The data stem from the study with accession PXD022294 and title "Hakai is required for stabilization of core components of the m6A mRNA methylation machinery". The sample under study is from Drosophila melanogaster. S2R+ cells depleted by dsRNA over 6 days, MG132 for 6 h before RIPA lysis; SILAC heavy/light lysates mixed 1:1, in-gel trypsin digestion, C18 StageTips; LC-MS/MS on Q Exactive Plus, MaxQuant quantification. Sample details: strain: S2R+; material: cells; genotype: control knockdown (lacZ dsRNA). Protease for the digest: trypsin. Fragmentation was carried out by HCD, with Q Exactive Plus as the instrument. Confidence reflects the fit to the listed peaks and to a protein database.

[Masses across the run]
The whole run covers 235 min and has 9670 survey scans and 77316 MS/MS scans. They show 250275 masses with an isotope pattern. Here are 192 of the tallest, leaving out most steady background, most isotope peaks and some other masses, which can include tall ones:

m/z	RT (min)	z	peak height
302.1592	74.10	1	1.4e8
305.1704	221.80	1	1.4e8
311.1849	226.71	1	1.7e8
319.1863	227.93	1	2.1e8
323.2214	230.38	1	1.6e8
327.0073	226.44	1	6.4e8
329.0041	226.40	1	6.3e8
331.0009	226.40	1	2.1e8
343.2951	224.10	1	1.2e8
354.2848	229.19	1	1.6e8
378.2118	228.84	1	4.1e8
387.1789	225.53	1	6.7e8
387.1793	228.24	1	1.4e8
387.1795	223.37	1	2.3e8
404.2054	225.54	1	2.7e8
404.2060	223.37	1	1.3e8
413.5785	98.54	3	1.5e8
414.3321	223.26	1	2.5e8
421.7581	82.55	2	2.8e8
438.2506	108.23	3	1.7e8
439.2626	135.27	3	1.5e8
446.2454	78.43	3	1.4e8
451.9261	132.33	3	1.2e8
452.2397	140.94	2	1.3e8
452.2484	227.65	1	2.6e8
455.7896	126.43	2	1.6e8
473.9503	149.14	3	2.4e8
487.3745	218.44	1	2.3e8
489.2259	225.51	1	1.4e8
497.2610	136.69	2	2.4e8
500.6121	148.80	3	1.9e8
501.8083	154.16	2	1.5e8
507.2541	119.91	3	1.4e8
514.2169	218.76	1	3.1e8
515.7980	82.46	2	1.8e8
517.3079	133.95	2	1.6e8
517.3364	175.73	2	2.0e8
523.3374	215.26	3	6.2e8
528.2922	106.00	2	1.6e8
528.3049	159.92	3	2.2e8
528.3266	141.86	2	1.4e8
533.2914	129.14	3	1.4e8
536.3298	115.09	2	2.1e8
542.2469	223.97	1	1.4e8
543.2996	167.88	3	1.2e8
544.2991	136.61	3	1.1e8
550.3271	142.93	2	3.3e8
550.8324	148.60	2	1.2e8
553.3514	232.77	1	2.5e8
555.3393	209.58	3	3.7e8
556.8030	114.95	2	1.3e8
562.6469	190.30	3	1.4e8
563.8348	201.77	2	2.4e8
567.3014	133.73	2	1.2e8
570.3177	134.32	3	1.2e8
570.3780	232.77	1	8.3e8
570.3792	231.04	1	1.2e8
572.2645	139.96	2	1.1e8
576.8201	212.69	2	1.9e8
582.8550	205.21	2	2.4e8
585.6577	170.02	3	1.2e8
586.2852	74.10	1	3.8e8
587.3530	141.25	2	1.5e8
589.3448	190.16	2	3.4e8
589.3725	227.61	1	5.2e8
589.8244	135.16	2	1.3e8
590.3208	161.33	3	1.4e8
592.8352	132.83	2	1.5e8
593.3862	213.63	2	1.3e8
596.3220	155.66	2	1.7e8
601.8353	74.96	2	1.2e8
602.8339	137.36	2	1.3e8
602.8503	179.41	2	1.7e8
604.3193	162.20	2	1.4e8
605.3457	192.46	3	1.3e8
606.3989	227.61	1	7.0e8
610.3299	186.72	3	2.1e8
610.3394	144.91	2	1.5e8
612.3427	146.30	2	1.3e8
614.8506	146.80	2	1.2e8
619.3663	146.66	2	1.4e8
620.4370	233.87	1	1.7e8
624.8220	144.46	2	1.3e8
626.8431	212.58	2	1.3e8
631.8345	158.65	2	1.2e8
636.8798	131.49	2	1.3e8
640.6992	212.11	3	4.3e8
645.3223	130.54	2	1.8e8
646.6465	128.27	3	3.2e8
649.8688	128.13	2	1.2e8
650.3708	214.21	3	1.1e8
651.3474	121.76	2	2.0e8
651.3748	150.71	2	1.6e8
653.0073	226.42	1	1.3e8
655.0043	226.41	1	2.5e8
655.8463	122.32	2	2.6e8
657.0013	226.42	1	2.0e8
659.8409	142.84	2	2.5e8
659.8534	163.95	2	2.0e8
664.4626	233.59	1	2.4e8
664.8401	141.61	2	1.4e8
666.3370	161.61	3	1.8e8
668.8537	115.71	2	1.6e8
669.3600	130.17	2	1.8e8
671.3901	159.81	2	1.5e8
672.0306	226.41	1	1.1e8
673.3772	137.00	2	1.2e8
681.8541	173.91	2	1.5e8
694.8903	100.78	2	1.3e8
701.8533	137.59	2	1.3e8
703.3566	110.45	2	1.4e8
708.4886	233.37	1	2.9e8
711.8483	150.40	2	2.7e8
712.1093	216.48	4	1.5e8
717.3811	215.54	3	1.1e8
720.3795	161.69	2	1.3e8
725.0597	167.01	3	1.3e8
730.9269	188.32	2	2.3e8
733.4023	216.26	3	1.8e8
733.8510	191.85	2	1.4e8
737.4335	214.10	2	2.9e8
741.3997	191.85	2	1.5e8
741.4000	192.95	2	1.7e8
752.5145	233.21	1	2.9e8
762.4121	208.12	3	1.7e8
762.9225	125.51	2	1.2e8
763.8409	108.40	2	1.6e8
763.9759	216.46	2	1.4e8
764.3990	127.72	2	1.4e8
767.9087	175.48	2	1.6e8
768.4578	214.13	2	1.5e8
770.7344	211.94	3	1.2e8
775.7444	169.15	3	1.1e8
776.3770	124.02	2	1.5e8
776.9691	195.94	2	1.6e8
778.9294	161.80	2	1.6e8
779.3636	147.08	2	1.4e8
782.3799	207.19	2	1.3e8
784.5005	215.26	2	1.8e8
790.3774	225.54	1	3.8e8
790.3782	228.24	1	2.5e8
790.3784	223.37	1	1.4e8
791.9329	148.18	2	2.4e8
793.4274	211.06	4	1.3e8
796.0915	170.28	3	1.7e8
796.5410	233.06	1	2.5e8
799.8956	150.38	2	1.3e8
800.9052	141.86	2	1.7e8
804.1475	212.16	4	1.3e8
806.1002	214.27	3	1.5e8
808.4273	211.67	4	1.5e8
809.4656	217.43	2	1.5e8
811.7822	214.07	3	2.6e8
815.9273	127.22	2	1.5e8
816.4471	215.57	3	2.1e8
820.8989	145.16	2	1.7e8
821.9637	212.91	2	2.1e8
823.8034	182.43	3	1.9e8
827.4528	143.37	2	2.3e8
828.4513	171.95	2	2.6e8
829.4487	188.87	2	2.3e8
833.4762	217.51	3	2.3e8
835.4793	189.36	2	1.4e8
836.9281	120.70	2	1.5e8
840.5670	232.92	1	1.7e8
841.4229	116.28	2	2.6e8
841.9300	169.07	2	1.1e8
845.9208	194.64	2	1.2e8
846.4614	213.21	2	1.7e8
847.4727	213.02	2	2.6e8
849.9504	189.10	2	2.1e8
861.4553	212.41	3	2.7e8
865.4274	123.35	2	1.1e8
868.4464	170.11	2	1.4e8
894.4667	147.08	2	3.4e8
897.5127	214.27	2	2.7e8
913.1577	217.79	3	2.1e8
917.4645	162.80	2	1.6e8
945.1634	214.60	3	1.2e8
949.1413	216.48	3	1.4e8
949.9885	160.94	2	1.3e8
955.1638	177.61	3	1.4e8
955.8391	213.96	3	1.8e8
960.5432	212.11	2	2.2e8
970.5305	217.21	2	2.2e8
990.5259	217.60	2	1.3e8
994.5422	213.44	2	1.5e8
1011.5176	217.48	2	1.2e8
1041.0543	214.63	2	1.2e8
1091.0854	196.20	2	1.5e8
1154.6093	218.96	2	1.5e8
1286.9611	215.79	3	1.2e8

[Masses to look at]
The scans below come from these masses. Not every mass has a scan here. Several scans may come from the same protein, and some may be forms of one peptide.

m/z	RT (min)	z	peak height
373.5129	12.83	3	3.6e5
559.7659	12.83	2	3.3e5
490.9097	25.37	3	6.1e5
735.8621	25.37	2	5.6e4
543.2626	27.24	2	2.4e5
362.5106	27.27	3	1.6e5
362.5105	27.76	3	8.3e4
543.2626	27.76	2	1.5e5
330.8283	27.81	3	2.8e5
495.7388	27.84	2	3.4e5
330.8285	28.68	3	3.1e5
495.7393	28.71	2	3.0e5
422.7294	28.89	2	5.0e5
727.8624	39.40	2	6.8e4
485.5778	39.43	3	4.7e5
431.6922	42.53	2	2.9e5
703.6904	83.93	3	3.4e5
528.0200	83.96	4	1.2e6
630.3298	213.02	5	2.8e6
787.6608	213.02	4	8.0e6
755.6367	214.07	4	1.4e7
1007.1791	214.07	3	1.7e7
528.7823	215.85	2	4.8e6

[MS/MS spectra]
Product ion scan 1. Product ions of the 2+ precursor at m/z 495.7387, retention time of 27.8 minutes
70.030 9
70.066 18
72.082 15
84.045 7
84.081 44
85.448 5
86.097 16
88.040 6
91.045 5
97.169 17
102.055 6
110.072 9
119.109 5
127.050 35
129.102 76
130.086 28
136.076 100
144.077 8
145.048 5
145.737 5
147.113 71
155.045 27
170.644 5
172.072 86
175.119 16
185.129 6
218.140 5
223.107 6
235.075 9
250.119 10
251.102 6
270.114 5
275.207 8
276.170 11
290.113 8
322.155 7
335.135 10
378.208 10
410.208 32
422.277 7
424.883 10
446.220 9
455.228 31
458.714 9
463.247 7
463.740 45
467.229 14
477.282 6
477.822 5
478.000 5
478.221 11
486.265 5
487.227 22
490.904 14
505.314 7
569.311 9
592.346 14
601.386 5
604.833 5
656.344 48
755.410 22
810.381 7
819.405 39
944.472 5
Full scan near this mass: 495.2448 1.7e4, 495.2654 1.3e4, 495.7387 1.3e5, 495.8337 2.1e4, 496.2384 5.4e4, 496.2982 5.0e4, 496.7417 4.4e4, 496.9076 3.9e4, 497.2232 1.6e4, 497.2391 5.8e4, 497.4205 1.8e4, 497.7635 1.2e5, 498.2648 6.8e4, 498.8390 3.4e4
Ions assigned: 147.113 (y1 +K); 275.207 (y2 +K); 422.277 (y3 +F); 569.311 (y4 +M(ox)); 656.344 (y5 +S); 819.405 (y6 +Y); 410.208 (y6 2+); 467.229 (y7 2+ +N); 172.072 (b2 +GN); 335.135 (b3 +Y); 129.102 (y1-H2O); 130.086 (y1-NH3); 505.314 (y4-CH4SO); 592.346 (y5-CH4SO); 755.410 (y6-CH4SO); 378.208 (y6-CH4SO 2+); 458.714 (y7-NH3 2+); 155.045 (b2-NH3); 144.077 (a2); 463.740 (precursor-CH4SO 2+); 487.227 (precursor-NH3 2+); 223.107 (internal-YS-CO); 235.075 (internal-SM(ox)); 251.102 (internal-YS); 276.170 (internal-FK); 84.081 (K-NH3 immonium); 136.076 (Y immonium)
What it could be:
* GNYSM(ox)FKK (firm, 99%)

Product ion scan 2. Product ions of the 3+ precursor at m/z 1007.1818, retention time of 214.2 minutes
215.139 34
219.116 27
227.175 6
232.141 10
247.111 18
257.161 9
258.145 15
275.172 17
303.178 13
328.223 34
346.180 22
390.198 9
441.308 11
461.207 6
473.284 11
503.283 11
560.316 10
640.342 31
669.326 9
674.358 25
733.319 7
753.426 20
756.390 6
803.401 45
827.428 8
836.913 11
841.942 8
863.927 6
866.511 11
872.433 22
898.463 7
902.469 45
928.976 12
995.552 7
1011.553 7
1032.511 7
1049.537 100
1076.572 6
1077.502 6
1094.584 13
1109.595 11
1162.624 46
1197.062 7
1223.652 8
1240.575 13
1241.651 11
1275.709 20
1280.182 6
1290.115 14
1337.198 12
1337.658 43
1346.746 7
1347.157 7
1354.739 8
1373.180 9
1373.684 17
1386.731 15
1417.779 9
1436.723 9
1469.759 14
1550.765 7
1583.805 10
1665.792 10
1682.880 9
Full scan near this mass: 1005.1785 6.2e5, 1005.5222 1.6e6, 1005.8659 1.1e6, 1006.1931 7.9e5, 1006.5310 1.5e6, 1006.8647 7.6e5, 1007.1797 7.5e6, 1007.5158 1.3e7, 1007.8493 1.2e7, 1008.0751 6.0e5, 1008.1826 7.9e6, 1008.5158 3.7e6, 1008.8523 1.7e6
Ions assigned: 275.172 (y2 +QK); 390.198 (y3 +D); 503.283 (y4 +L); 640.342 (y5 +H); 753.426 (y6 +I); 866.511 (y7 +I); 995.552 (y8 +E); 1109.595 (y9 +N); 1337.658 (y10 +C(nem)); 669.326 (y10 2+); 1436.723 (y11 +V); 1550.765 (y12 +N); 1665.792 (y13 +D); 1197.062 (y19 2+); 1240.575 (y20 2+ +S); 1290.115 (y21 2+ +V); 215.139 (b2 +TL); 328.223 (b3 +L); 441.308 (b4 +I); 1094.584 (b10); 1241.651 (b11 +F); 1354.739 (b12 +L); 1469.759 (b13 +D); 1583.805 (b14 +N); 1682.880 (b15 +V); 841.942 (b15 2+); 1373.180 (b23 2+); 257.161 (y2-H2O); 258.145 (y2-NH3); 1076.572 (b10-H2O); 1223.652 (b11-H2O); 227.175 (internal-LL); 1373.684 (b23 2+ isotope)
What it could be:
* TLLIVSHDQSFLDNVC(nem)NEIIHLDQK (firm, 99%)

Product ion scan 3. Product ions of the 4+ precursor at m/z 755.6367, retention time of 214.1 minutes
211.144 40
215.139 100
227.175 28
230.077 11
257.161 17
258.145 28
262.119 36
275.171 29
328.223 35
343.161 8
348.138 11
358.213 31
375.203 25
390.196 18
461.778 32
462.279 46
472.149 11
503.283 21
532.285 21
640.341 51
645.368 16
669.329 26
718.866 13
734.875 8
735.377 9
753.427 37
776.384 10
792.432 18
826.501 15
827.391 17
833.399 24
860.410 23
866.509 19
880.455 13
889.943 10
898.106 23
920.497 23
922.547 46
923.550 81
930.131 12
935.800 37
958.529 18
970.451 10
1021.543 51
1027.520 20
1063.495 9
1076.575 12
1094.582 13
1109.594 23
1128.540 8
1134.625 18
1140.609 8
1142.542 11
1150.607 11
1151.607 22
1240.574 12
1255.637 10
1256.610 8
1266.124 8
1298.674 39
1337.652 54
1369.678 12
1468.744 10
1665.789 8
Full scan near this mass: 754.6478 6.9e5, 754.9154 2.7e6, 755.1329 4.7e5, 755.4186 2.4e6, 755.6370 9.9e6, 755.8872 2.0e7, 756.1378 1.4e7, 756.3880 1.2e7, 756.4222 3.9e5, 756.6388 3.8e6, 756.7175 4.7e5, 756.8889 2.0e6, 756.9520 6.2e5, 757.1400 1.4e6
The same neutral mass as scan 2, in a different charge state and at about the same time. The peaks in common include that scan's y5, y6, y7, y9, y10, y10 2+, y13 and y20 2+.
Ions assigned: 275.171 (y2 +QK); 390.196 (y3 +D); 503.283 (y4 +L); 640.341 (y5 +H); 753.427 (y6 +I); 866.509 (y7 +I); 1109.594 (y9 +NE); 1337.652 (y10 +C(nem)); 669.329 (y10 2+); 718.866 (y11 2+ +V); 1665.789 (y13 +DN); 833.399 (y13 2+); 889.943 (y14 2+ +L); 1128.540 (y18 2+); 1240.574 (y20 2+ +SH); 827.391 (y20 3+); 860.410 (y21 3+ +V); 898.106 (y22 3+ +I); 935.800 (y23 3+ +L); 215.139 (b2 +TL); 328.223 (b3 +L); 1094.582 (b10); 257.161 (y2-H2O); 258.145 (y2-NH3); 1076.575 (b10-H2O); 227.175 (internal-LL); 230.077 (internal-DN); 343.161 (internal-LDN); 472.149 (internal-C(nem)NE)
What it could be:
* TLLIVSHDQSFLDNVC(nem)NEIIHLDQK (firm, 99%)

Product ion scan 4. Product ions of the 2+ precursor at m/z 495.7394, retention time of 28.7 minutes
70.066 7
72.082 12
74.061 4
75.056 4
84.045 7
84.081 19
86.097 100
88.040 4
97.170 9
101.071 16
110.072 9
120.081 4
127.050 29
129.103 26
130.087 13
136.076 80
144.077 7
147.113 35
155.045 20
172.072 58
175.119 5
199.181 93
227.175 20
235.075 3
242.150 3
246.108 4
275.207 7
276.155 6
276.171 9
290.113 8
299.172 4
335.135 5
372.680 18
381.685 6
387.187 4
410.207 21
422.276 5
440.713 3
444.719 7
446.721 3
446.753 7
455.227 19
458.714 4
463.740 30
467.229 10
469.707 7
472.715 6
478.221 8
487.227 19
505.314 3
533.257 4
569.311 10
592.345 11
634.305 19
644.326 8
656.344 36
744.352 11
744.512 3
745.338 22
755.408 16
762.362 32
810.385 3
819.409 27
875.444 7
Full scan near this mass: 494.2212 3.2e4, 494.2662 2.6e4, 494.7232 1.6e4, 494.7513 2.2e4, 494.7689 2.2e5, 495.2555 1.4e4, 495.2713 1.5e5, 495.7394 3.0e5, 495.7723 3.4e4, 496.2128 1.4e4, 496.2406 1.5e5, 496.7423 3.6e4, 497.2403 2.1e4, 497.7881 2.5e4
The same precursor as scan 1. Recurring here: that scan's y1, y2, y3, y4, y5, y6, y6 2+ and y7 2+.
Ions assigned: 147.113 (y1 +K); 275.207 (y2 +K); 422.276 (y3 +F); 569.311 (y4 +M(ox)); 656.344 (y5 +S); 819.409 (y6 +Y); 410.207 (y6 2+); 467.229 (y7 2+ +N); 172.072 (b2 +GN); 335.135 (b3 +Y); 129.103 (y1-H2O); 130.087 (y1-NH3); 505.314 (y4-CH4SO); 592.345 (y5-CH4SO); 755.408 (y6-CH4SO); 458.714 (y7-NH3 2+); 155.045 (b2-NH3); 144.077 (a2); 463.740 (precursor-CH4SO 2+); 487.227 (precursor-NH3 2+); 84.081 (K-NH3 immonium); 120.081 (F immonium); 136.076 (Y immonium)
What it could be:
* GNYSM(ox)FKK (firm, 99%)
Likely also present: LIQTQEEK (2+, m/z 494.77): 227.175 (b2); 276.155 (y2); 533.257 (y4); 634.305 (y5); 762.362 (y6); 875.444 (y7)

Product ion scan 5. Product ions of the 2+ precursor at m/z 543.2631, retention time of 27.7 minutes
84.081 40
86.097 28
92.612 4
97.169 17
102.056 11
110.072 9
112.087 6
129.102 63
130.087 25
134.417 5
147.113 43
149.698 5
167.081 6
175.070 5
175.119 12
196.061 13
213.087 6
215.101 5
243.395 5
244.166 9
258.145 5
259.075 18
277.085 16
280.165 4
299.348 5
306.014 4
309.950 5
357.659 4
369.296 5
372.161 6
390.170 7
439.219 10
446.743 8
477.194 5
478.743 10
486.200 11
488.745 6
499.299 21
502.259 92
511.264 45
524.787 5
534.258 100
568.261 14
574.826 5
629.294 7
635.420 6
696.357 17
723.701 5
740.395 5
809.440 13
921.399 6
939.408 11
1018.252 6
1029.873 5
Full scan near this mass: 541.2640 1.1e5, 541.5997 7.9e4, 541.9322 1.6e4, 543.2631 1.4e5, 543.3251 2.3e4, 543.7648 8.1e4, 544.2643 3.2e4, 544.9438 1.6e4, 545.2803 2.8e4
Ions assigned: 147.113 (y1 +K); 439.219 (y3 +YE); 568.261 (y4 +E); 696.357 (y5 +K); 809.440 (y6 +I); 478.743 (y7 2+ +M(ox)); 277.085 (b2 +EM(ox)); 390.170 (b3 +I); 939.408 (b7); 129.102 (y1-H2O); 130.087 (y1-NH3); 258.145 (y2-H2O); 446.743 (y7-CH4SO 2+); 213.087 (b2-CH4SO); 259.075 (b2-H2O); 372.161 (b3-H2O); 629.294 (b5-H2O); 921.399 (b7-H2O); 102.056 (a1); 511.264 (precursor-CH4SO 2+); 534.258 (precursor-H2O 2+); 84.081 (K-NH3 immonium); 86.097 (L/I immonium)
What it could be:
* EM(ox)IKEYEK (firm, 99%)

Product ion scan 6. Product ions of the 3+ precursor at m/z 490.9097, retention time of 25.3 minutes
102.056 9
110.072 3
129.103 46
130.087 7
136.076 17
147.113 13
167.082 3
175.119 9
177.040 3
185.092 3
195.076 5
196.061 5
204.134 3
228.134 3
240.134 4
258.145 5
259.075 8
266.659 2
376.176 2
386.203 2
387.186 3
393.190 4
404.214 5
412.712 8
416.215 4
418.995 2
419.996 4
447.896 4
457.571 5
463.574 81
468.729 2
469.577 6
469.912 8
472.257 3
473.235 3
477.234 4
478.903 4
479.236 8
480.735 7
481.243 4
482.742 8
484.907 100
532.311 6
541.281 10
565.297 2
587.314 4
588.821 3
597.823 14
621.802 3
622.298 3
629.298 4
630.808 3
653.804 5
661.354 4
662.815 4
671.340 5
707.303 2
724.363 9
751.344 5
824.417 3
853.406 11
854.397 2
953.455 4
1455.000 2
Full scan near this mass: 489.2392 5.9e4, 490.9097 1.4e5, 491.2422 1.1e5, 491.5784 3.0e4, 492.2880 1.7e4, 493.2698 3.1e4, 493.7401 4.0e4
Relative to scan 5, this peptide measures about 385.20 Da heavier. The peaks in common include that scan's y1. Moved by the same mass, divided by the ion's charge: scan 5's y3 to 824.417 (y6 here), y4 to 953.455 (y7 here), y7 2+ to 671.340 (y10 2+ here).
Ions assigned: 147.113 (y1 +K); 404.214 (y3 +QE); 532.311 (y4 +K); 266.659 (y4 2+); 661.354 (y5 +E); 824.417 (y6 +Y); 412.712 (y6 2+); 953.455 (y7 +E); 477.234 (y7 2+); 541.281 (y8 2+ +K); 597.823 (y9 2+ +I); 671.340 (y10 2+ +M(ox)); 447.896 (y10 3+); 662.815 (b10 2+); 129.103 (y1-H2O); 130.087 (y1-NH3); 258.145 (y2-H2O); 386.203 (y3-H2O); 387.186 (y3-NH3); 588.821 (y9-H2O 2+); 259.075 (b2-H2O); 629.298 (b5-H2O); 653.804 (b10-H2O 2+); 102.056 (a1); 469.577 (precursor-CH4SO 3+); 484.907 (precursor-H2O 3+); 136.076 (Y immonium); 469.912 (precursor-CH4SO 3+ isotope)
What it could be:
* EM(ox)IKEYEKQEK (firm, 99%)

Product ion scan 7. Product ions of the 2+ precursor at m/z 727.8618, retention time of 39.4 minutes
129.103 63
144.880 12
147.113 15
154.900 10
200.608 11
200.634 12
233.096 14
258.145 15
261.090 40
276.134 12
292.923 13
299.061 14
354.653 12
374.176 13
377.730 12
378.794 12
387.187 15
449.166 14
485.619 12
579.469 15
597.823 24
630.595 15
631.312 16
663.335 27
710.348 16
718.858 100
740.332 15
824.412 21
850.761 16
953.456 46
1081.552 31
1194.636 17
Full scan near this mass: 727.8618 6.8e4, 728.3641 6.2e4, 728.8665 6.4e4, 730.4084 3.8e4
Relative to scan 6, this peptide measures about 16.00 Da lighter. Shared peaks include that scan's y1, y6, y7 and y9 2+. Shifted by that mass, divided by the ion's charge: that scan's y10 2+ to 663.335.
Ions assigned: 147.113 (y1 +K); 824.412 (y6); 953.456 (y7 +E); 1081.552 (y8 +K); 1194.636 (y9 +I); 597.823 (y9 2+); 663.335 (y10 2+ +M); 261.090 (b2 +EM); 374.176 (b3 +I); 631.312 (b5 +KE); 129.103 (y1-H2O); 258.145 (y2-H2O); 387.187 (y3-NH3); 233.096 (a2); 718.858 (precursor-H2O 2+)
What it could be:
* EMIKEYEKQEK (firm, 99%)

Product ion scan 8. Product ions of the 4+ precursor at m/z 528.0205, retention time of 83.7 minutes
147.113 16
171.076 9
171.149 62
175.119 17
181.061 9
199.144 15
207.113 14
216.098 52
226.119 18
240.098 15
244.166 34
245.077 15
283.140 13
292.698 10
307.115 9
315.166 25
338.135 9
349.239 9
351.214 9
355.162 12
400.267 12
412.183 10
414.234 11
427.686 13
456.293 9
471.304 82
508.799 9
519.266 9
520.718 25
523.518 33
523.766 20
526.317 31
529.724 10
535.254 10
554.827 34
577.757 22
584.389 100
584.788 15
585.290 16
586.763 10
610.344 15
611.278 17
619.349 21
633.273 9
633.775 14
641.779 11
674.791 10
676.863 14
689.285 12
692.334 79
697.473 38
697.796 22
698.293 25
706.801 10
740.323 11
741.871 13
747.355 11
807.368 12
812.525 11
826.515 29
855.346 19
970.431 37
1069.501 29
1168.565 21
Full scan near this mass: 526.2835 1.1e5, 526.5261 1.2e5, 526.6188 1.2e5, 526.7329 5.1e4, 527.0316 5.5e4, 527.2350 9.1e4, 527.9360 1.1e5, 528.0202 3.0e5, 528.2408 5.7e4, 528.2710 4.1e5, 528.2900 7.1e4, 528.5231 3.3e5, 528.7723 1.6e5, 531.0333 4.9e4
Ions assigned: 147.113 (y1 +K); 244.166 (y2 +P); 400.267 (y3 +R); 471.304 (y4 +A); 584.389 (y5 +L); 292.698 (y5 2+); 697.473 (y6 +L); 349.239 (y6 2+); 826.515 (y7 +E); 526.317 (y9 2+ +PQ); 351.214 (y9 3+); 554.827 (y10 2+ +G); 619.349 (y11 2+ +E); 676.863 (y12 2+ +D); 529.724 (b9 2+); 706.801 (b12 2+ +PQE); 610.344 (y11-H2O 2+); 240.098 (b2-NH3); 611.278 (b5-NH3); 740.323 (b6-NH3); 855.346 (b7-NH3); 427.686 (b7-H2O 2+); 520.718 (b9-H2O 2+); 633.273 (b11-H2O 2+); 697.796 (b12-H2O 2+); 698.293 (b12-NH3 2+); 523.518 (precursor-H2O 4+); 523.766 (precursor-NH3 4+); 226.119 (internal-PQ); 245.077 (internal-DE); 283.140 (internal-GPQ); 355.162 (internal-PQE); 412.183 (internal-EGPQ); 633.775 (b11-H2O 2+ isotope)
What it could be:
* QQKQDEDEGPQELLARPK (firm, 99%)

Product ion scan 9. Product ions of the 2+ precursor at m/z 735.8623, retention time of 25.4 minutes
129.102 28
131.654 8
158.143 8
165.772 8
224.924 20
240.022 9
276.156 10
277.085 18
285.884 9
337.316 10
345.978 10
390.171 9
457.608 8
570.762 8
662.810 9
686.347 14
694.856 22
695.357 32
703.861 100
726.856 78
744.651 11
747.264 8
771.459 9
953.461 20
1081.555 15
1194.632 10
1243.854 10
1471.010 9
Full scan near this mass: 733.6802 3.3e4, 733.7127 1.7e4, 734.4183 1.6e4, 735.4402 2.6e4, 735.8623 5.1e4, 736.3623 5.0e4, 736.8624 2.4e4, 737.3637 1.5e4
Compared with scan 7, this peptide measures about 16.00 Da heavier. Recurring here: that scan's y7, y8 and y9. Moved by the same mass: scan 7's b2 to 277.085, b3 to 390.171.
Ions assigned: 276.156 (y2 +EK); 953.461 (y7); 1081.555 (y8 +K); 1194.632 (y9 +I); 277.085 (b2 +EM(ox)); 390.171 (b3 +I); 662.810 (b10 2+); 129.102 (y1-H2O); 703.861 (precursor-CH4SO 2+); 726.856 (precursor-H2O 2+)
What it could be:
* EM(ox)IKEYEKQEK (firm, 99%)

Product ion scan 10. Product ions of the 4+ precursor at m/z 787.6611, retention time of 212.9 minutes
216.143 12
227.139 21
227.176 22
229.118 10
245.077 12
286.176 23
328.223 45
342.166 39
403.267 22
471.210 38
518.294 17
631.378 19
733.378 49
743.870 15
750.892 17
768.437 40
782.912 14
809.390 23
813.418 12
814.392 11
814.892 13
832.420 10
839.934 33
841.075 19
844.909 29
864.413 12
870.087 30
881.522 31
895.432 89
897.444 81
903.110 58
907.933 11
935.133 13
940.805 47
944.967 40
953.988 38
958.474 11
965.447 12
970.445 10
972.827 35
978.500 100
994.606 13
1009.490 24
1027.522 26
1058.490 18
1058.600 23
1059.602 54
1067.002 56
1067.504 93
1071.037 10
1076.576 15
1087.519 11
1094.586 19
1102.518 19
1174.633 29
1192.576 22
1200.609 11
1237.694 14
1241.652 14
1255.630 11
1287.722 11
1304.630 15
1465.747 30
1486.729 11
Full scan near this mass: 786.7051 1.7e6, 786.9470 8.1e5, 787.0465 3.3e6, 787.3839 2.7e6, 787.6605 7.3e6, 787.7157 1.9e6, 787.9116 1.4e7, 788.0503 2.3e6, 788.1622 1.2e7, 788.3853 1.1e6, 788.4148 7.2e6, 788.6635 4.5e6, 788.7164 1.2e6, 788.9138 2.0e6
Against scan 2, the neutral mass is about 128.09 Da heavier. The peaks in common include scan 2's b3, b10 and b11. Moved by the same mass: that scan's y2 to 403.267 (y3 here), y3 to 518.294 (y4 here), y4 to 631.378 (y5 here), y5 to 768.437 (y6 here), y6 to 881.522 (y7 here).
Ions assigned: 403.267 (y3 +QKK); 518.294 (y4 +D); 631.378 (y5 +L); 768.437 (y6 +H); 881.522 (y7 +I); 994.606 (y8 +I); 1237.694 (y10 +NE); 1465.747 (y11 +C(nem)); 733.378 (y11 2+); 782.912 (y12 2+ +V); 839.934 (y13 2+ +N); 897.444 (y14 2+ +D); 953.988 (y15 2+ +L); 1027.522 (y16 2+ +F); 1071.037 (y17 2+ +S); 1192.576 (y19 2+ +DQ); 841.075 (y20 3+ +H); 1304.630 (y21 2+ +S); 870.087 (y21 3+); 903.110 (y22 3+ +V); 940.805 (y23 3+ +I); 978.500 (y24 3+ +L); 328.223 (b3 +TLL); 1094.586 (b10); 1241.652 (b11 +F); 958.474 (b24 3+); 1076.576 (b10-H2O); 227.176 (internal-LL); 229.118 (internal-LD)
What it could be:
* TLLIVSHDQSFLDNVC(nem)NEIIHLDQKK (firm, 99%)

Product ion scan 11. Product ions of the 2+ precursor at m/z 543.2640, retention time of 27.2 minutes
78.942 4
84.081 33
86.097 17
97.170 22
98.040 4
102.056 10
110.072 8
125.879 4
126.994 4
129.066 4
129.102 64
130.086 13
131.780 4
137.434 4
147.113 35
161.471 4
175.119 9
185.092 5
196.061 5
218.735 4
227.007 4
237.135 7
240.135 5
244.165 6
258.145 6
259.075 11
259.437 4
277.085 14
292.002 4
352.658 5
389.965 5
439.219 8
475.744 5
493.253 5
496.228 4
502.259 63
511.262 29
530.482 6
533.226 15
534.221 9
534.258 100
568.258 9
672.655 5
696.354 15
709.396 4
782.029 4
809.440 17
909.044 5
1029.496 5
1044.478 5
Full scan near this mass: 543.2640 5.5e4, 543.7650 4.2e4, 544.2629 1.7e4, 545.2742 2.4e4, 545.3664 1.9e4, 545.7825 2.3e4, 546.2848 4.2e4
The same precursor as scan 5. Recurring here: that scan's b2, y1, y3, y4, y5 and y6.
Ions assigned: 147.113 (y1 +K); 439.219 (y3 +YE); 568.258 (y4 +E); 696.354 (y5 +K); 809.440 (y6 +I); 277.085 (b2 +EM(ox)); 129.102 (y1-H2O); 130.086 (y1-NH3); 258.145 (y2-H2O); 259.075 (b2-H2O); 102.056 (a1); 511.262 (precursor-CH4SO 2+); 534.258 (precursor-H2O 2+); 84.081 (K-NH3 immonium); 86.097 (L/I immonium)
What it could be:
* EM(ox)IKEYEK (firm, 99%)

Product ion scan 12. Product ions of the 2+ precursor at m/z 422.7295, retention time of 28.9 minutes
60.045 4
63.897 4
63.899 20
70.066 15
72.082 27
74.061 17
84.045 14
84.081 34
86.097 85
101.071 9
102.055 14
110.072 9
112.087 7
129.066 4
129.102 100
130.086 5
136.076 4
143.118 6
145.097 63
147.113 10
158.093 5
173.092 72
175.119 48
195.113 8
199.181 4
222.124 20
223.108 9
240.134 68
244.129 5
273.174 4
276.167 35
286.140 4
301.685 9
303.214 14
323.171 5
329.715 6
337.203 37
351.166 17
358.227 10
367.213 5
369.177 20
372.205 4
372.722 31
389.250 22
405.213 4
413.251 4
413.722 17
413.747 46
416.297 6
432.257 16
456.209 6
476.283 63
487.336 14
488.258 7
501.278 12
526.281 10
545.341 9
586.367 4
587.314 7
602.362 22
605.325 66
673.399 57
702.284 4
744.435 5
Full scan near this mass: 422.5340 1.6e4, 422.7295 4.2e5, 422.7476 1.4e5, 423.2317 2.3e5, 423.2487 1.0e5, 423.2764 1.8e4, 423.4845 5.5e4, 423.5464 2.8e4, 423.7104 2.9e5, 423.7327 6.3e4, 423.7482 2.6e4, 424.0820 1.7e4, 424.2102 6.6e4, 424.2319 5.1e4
Ions assigned: 175.119 (y1 +R); 276.167 (y2 +T); 389.250 (y3 +L); 476.283 (y4 +S); 605.325 (y5 +E); 367.213 (y6 2+ +K); 240.134 (b2 +(pyro)-QK); 369.177 (b3 +E); 456.209 (b4 +S); 158.093 (y1-NH3); 587.314 (y5-H2O); 222.124 (b2-H2O); 223.108 (b2-NH3); 351.166 (b3-H2O); 84.045 (a1); 413.722 (precursor-H2O 2+); 60.045 (S immonium); 74.061 (T immonium); 84.081 (K-NH3 immonium); 86.097 (L/I immonium); 101.071 (Q immonium); 102.055 (E immonium); 112.087 (R-NH3 immonium)
What it could be:
* (pyro)-QKESLTR (firm, 99%)

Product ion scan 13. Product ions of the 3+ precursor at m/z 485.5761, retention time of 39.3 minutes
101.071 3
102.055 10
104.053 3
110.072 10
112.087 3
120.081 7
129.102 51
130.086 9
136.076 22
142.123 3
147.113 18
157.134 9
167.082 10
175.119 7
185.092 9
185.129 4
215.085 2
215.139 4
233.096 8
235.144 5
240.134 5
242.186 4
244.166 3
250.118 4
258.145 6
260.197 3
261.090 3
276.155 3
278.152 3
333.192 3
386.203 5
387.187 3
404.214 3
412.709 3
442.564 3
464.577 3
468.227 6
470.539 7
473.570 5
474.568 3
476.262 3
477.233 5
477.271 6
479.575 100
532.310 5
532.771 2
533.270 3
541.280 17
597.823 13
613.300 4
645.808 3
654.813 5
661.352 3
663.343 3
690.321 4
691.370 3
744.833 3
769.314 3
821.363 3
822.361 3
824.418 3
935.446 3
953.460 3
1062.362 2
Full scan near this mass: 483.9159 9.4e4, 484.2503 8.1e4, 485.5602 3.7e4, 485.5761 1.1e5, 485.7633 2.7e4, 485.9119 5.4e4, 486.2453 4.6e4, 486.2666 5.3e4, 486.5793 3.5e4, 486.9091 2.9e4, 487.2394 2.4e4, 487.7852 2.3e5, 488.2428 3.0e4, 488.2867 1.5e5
Same neutral mass as scan 7, in a different charge state and at about the same time. The peaks in common include that scan's b2, y1, y6, y7, y9 2+ and y10 2+.
Ions assigned: 147.113 (y1 +K); 276.155 (y2 +E); 404.214 (y3 +Q); 532.310 (y4 +K); 661.352 (y5 +E); 824.418 (y6 +Y); 412.709 (y6 2+); 953.460 (y7 +E); 477.233 (y7 2+); 541.280 (y8 2+ +K); 597.823 (y9 2+ +I); 663.343 (y10 2+ +M); 442.564 (y10 3+); 261.090 (b2 +EM); 654.813 (b10 2+); 129.102 (y1-H2O); 130.086 (y1-NH3); 258.145 (y2-H2O); 386.203 (y3-H2O); 387.187 (y3-NH3); 935.446 (y7-H2O); 468.227 (y7-H2O 2+); 532.771 (y8-NH3 2+); 613.300 (b5-H2O); 645.808 (b10-H2O 2+); 102.055 (a1); 233.096 (a2); 479.575 (precursor-H2O 3+); 242.186 (internal-IK); 101.071 (Q immonium); 104.053 (M immonium); 136.076 (Y immonium); 533.270 (y8-NH3 2+ isotope)
What it could be:
* EMIKEYEKQEK (firm, 99%)

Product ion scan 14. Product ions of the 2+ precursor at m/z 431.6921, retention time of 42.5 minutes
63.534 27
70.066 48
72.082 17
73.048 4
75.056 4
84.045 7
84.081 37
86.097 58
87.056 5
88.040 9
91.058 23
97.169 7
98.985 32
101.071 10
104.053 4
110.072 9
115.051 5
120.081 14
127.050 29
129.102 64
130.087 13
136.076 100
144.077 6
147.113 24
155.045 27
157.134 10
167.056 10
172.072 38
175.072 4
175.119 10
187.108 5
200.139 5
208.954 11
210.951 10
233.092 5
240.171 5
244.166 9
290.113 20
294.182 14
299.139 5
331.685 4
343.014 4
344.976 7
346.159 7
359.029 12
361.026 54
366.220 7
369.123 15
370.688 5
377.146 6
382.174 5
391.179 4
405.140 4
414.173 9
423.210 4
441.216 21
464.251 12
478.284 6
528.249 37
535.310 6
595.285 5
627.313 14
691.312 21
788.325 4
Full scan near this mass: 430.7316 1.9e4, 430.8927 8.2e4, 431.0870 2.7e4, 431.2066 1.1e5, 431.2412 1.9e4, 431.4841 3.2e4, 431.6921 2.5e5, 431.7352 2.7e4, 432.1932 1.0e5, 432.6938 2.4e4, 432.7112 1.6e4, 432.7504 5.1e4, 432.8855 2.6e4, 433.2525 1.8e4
Against scan 1, this peptide measures about 128.09 Da lighter. Recurring here: scan 1's b2 and y1. Shifted by that mass, divided by the ion's charge: scan 1's y3 to 294.182 (y2 here), y4 to 441.216 (y3 here), y5 to 528.249 (y4 here), y6 to 691.312 (y5 here), y6 2+ to 346.159 (y5 2+ here).
Ions assigned: 147.113 (y1 +K); 294.182 (y2 +F); 441.216 (y3 +M(ox)); 528.249 (y4 +S); 691.312 (y5 +Y); 346.159 (y5 2+); 172.072 (b2 +GN); 129.102 (y1-H2O); 130.087 (y1-NH3); 464.251 (y4-CH4SO); 627.313 (y5-CH4SO); 788.325 (y6-NH3); 155.045 (b2-NH3); 405.140 (b4-NH3); 144.077 (a2); 84.081 (K-NH3 immonium); 87.056 (N immonium); 104.053 (M immonium); 120.081 (F immonium); 136.076 (Y immonium)
What it could be:
* GNYSM(ox)FK (good, 95%)

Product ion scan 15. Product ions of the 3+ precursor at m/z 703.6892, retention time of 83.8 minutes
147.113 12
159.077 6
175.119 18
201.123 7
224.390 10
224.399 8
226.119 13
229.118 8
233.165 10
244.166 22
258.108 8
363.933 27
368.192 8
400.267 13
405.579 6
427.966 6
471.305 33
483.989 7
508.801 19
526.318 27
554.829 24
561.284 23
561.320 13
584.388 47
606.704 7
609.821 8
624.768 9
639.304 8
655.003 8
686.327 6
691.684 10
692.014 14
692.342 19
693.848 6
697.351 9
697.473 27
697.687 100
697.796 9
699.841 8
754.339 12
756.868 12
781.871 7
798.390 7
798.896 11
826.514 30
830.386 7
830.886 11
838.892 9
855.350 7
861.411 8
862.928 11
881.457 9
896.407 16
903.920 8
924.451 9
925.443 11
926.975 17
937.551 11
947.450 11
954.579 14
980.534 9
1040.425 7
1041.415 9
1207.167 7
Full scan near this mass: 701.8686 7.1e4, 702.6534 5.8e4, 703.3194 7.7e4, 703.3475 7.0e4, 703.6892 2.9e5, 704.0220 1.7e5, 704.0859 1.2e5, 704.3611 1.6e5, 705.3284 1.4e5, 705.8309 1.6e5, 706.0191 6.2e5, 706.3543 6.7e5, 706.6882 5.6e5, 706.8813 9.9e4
Same neutral mass as scan 8, at another charge and at about the same time. The peaks in common include scan 8's y2, y3, y4, y5, y6, y7, y9 2+ and y10 2+.
Ions assigned: 147.113 (y1 +K); 244.166 (y2 +P); 400.267 (y3 +R); 471.305 (y4 +A); 584.388 (y5 +L); 697.473 (y6 +L); 826.514 (y7 +E); 954.579 (y8 +Q); 526.318 (y9 2+ +P); 554.829 (y10 2+ +G); 798.896 (y14 2+); 862.928 (y15 2+ +Q); 926.975 (y16 2+ +K); 937.551 (y8-NH3); 368.192 (b3-NH3); 855.350 (b7-NH3); 1040.425 (b9-H2O); 1041.415 (b9-NH3); 697.796 (b12-H2O 2+); 754.339 (b13-H2O 2+); 924.451 (b16-H2O 2+); 697.687 (precursor-H2O 3+); 226.119 (internal-PQ); 258.108 (internal-QE)
What it could be:
* QQKQDEDEGPQELLARPK (firm, 99%)

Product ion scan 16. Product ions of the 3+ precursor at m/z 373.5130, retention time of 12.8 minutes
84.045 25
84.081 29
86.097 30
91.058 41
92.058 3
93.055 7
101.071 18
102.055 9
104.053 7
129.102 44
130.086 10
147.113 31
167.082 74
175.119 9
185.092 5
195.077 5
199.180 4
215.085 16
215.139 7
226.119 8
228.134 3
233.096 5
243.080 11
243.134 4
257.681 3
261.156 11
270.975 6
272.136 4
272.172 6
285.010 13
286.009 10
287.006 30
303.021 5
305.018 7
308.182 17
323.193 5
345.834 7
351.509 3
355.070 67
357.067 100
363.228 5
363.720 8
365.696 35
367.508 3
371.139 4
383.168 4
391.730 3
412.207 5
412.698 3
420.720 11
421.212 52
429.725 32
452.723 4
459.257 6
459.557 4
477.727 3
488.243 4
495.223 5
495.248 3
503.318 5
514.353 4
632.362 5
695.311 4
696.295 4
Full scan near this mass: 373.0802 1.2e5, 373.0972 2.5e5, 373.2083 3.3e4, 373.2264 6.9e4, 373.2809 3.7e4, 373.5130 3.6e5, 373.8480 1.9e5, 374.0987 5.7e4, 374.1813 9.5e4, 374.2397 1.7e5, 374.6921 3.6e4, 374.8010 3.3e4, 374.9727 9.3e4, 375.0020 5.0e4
Ions assigned: 147.113 (y1 +K); 261.156 (y2 +N); 459.257 (y4 +PT); 308.182 (y5 2+ +R); 365.696 (y6 2+ +D); 429.725 (y7 2+ +Q); 495.248 (y8 2+ +M); 129.102 (y1-H2O); 130.086 (y1-NH3); 420.720 (y7-H2O 2+); 421.212 (y7-NH3 2+); 243.080 (b2-H2O); 371.139 (b3-H2O); 102.055 (a1); 233.096 (a2); 367.508 (precursor-H2O 3+); 84.045 (E-H2O immonium); 84.081 (K-NH3 immonium); 101.071 (Q immonium); 104.053 (M immonium)
What it could be:
* EMQDRPTNK (firm, 99%)

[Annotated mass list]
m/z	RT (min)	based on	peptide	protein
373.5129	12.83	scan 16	EMQDRPTNK	ATP-binding cassette sub-family F member 1 (Q9VYW4)
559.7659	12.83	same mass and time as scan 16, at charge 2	EMQDRPTNK	ATP-binding cassette sub-family F member 1 (Q9VYW4)
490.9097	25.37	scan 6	EM(ox)IKEYEKQEK	ATP-binding cassette sub-family F member 1 (Q9VYW4)
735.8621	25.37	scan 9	EM(ox)IKEYEKQEK	ATP-binding cassette sub-family F member 1 (Q9VYW4)
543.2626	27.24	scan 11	EM(ox)IKEYEK	ATP-binding cassette sub-family F member 1 (Q9VYW4)
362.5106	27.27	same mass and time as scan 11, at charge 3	EM(ox)IKEYEK	ATP-binding cassette sub-family F member 1 (Q9VYW4)
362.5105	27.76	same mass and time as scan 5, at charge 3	EM(ox)IKEYEK	ATP-binding cassette sub-family F member 1 (Q9VYW4)
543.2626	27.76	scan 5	EM(ox)IKEYEK	ATP-binding cassette sub-family F member 1 (Q9VYW4)
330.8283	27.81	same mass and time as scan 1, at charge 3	GNYSM(ox)FKK	ATP-binding cassette sub-family F member 1 (Q9VYW4)
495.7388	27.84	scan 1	GNYSM(ox)FKK	ATP-binding cassette sub-family F member 1 (Q9VYW4)
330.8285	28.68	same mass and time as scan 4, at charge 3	GNYSM(ox)FKK	ATP-binding cassette sub-family F member 1 (Q9VYW4)
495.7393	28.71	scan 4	GNYSM(ox)FKK	ATP-binding cassette sub-family F member 1 (Q9VYW4)
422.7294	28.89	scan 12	(pyro)-QKESLTR	ATP-binding cassette sub-family F member 1 (Q9VYW4)
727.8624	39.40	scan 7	EMIKEYEKQEK	ATP-binding cassette sub-family F member 1 (Q9VYW4)
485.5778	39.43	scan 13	EMIKEYEKQEK	ATP-binding cassette sub-family F member 1 (Q9VYW4)
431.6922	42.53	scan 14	GNYSM(ox)FK	ATP-binding cassette sub-family F member 1 (Q9VYW4)
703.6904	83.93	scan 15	QQKQDEDEGPQELLARPK	ATP-binding cassette sub-family F member 1 (Q9VYW4)
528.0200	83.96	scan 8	QQKQDEDEGPQELLARPK	ATP-binding cassette sub-family F member 1 (Q9VYW4)
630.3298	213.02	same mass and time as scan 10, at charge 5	TLLIVSHDQSFLDNVC(nem)NEIIHLDQKK	ATP-binding cassette sub-family F member 1 (Q9VYW4)
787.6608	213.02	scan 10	TLLIVSHDQSFLDNVC(nem)NEIIHLDQKK	ATP-binding cassette sub-family F member 1 (Q9VYW4)
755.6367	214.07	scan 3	TLLIVSHDQSFLDNVC(nem)NEIIHLDQK	ATP-binding cassette sub-family F member 1 (Q9VYW4)
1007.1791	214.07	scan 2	TLLIVSHDQSFLDNVC(nem)NEIIHLDQK	ATP-binding cassette sub-family F member 1 (Q9VYW4)
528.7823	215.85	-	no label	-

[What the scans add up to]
- Scans 1, 2, 3, 4, 5, 6, 7, 8, 9, 10, 11, 12, 13, 14, 15 and 16: 9 peptides of ATP-binding cassette sub-family F member 1 (Dmel\CG1703, Q9VYW4). These scans cover residues 491-499, 548-573, 579-586, 594-604, 623-629 and 638-655 of its 901 residues.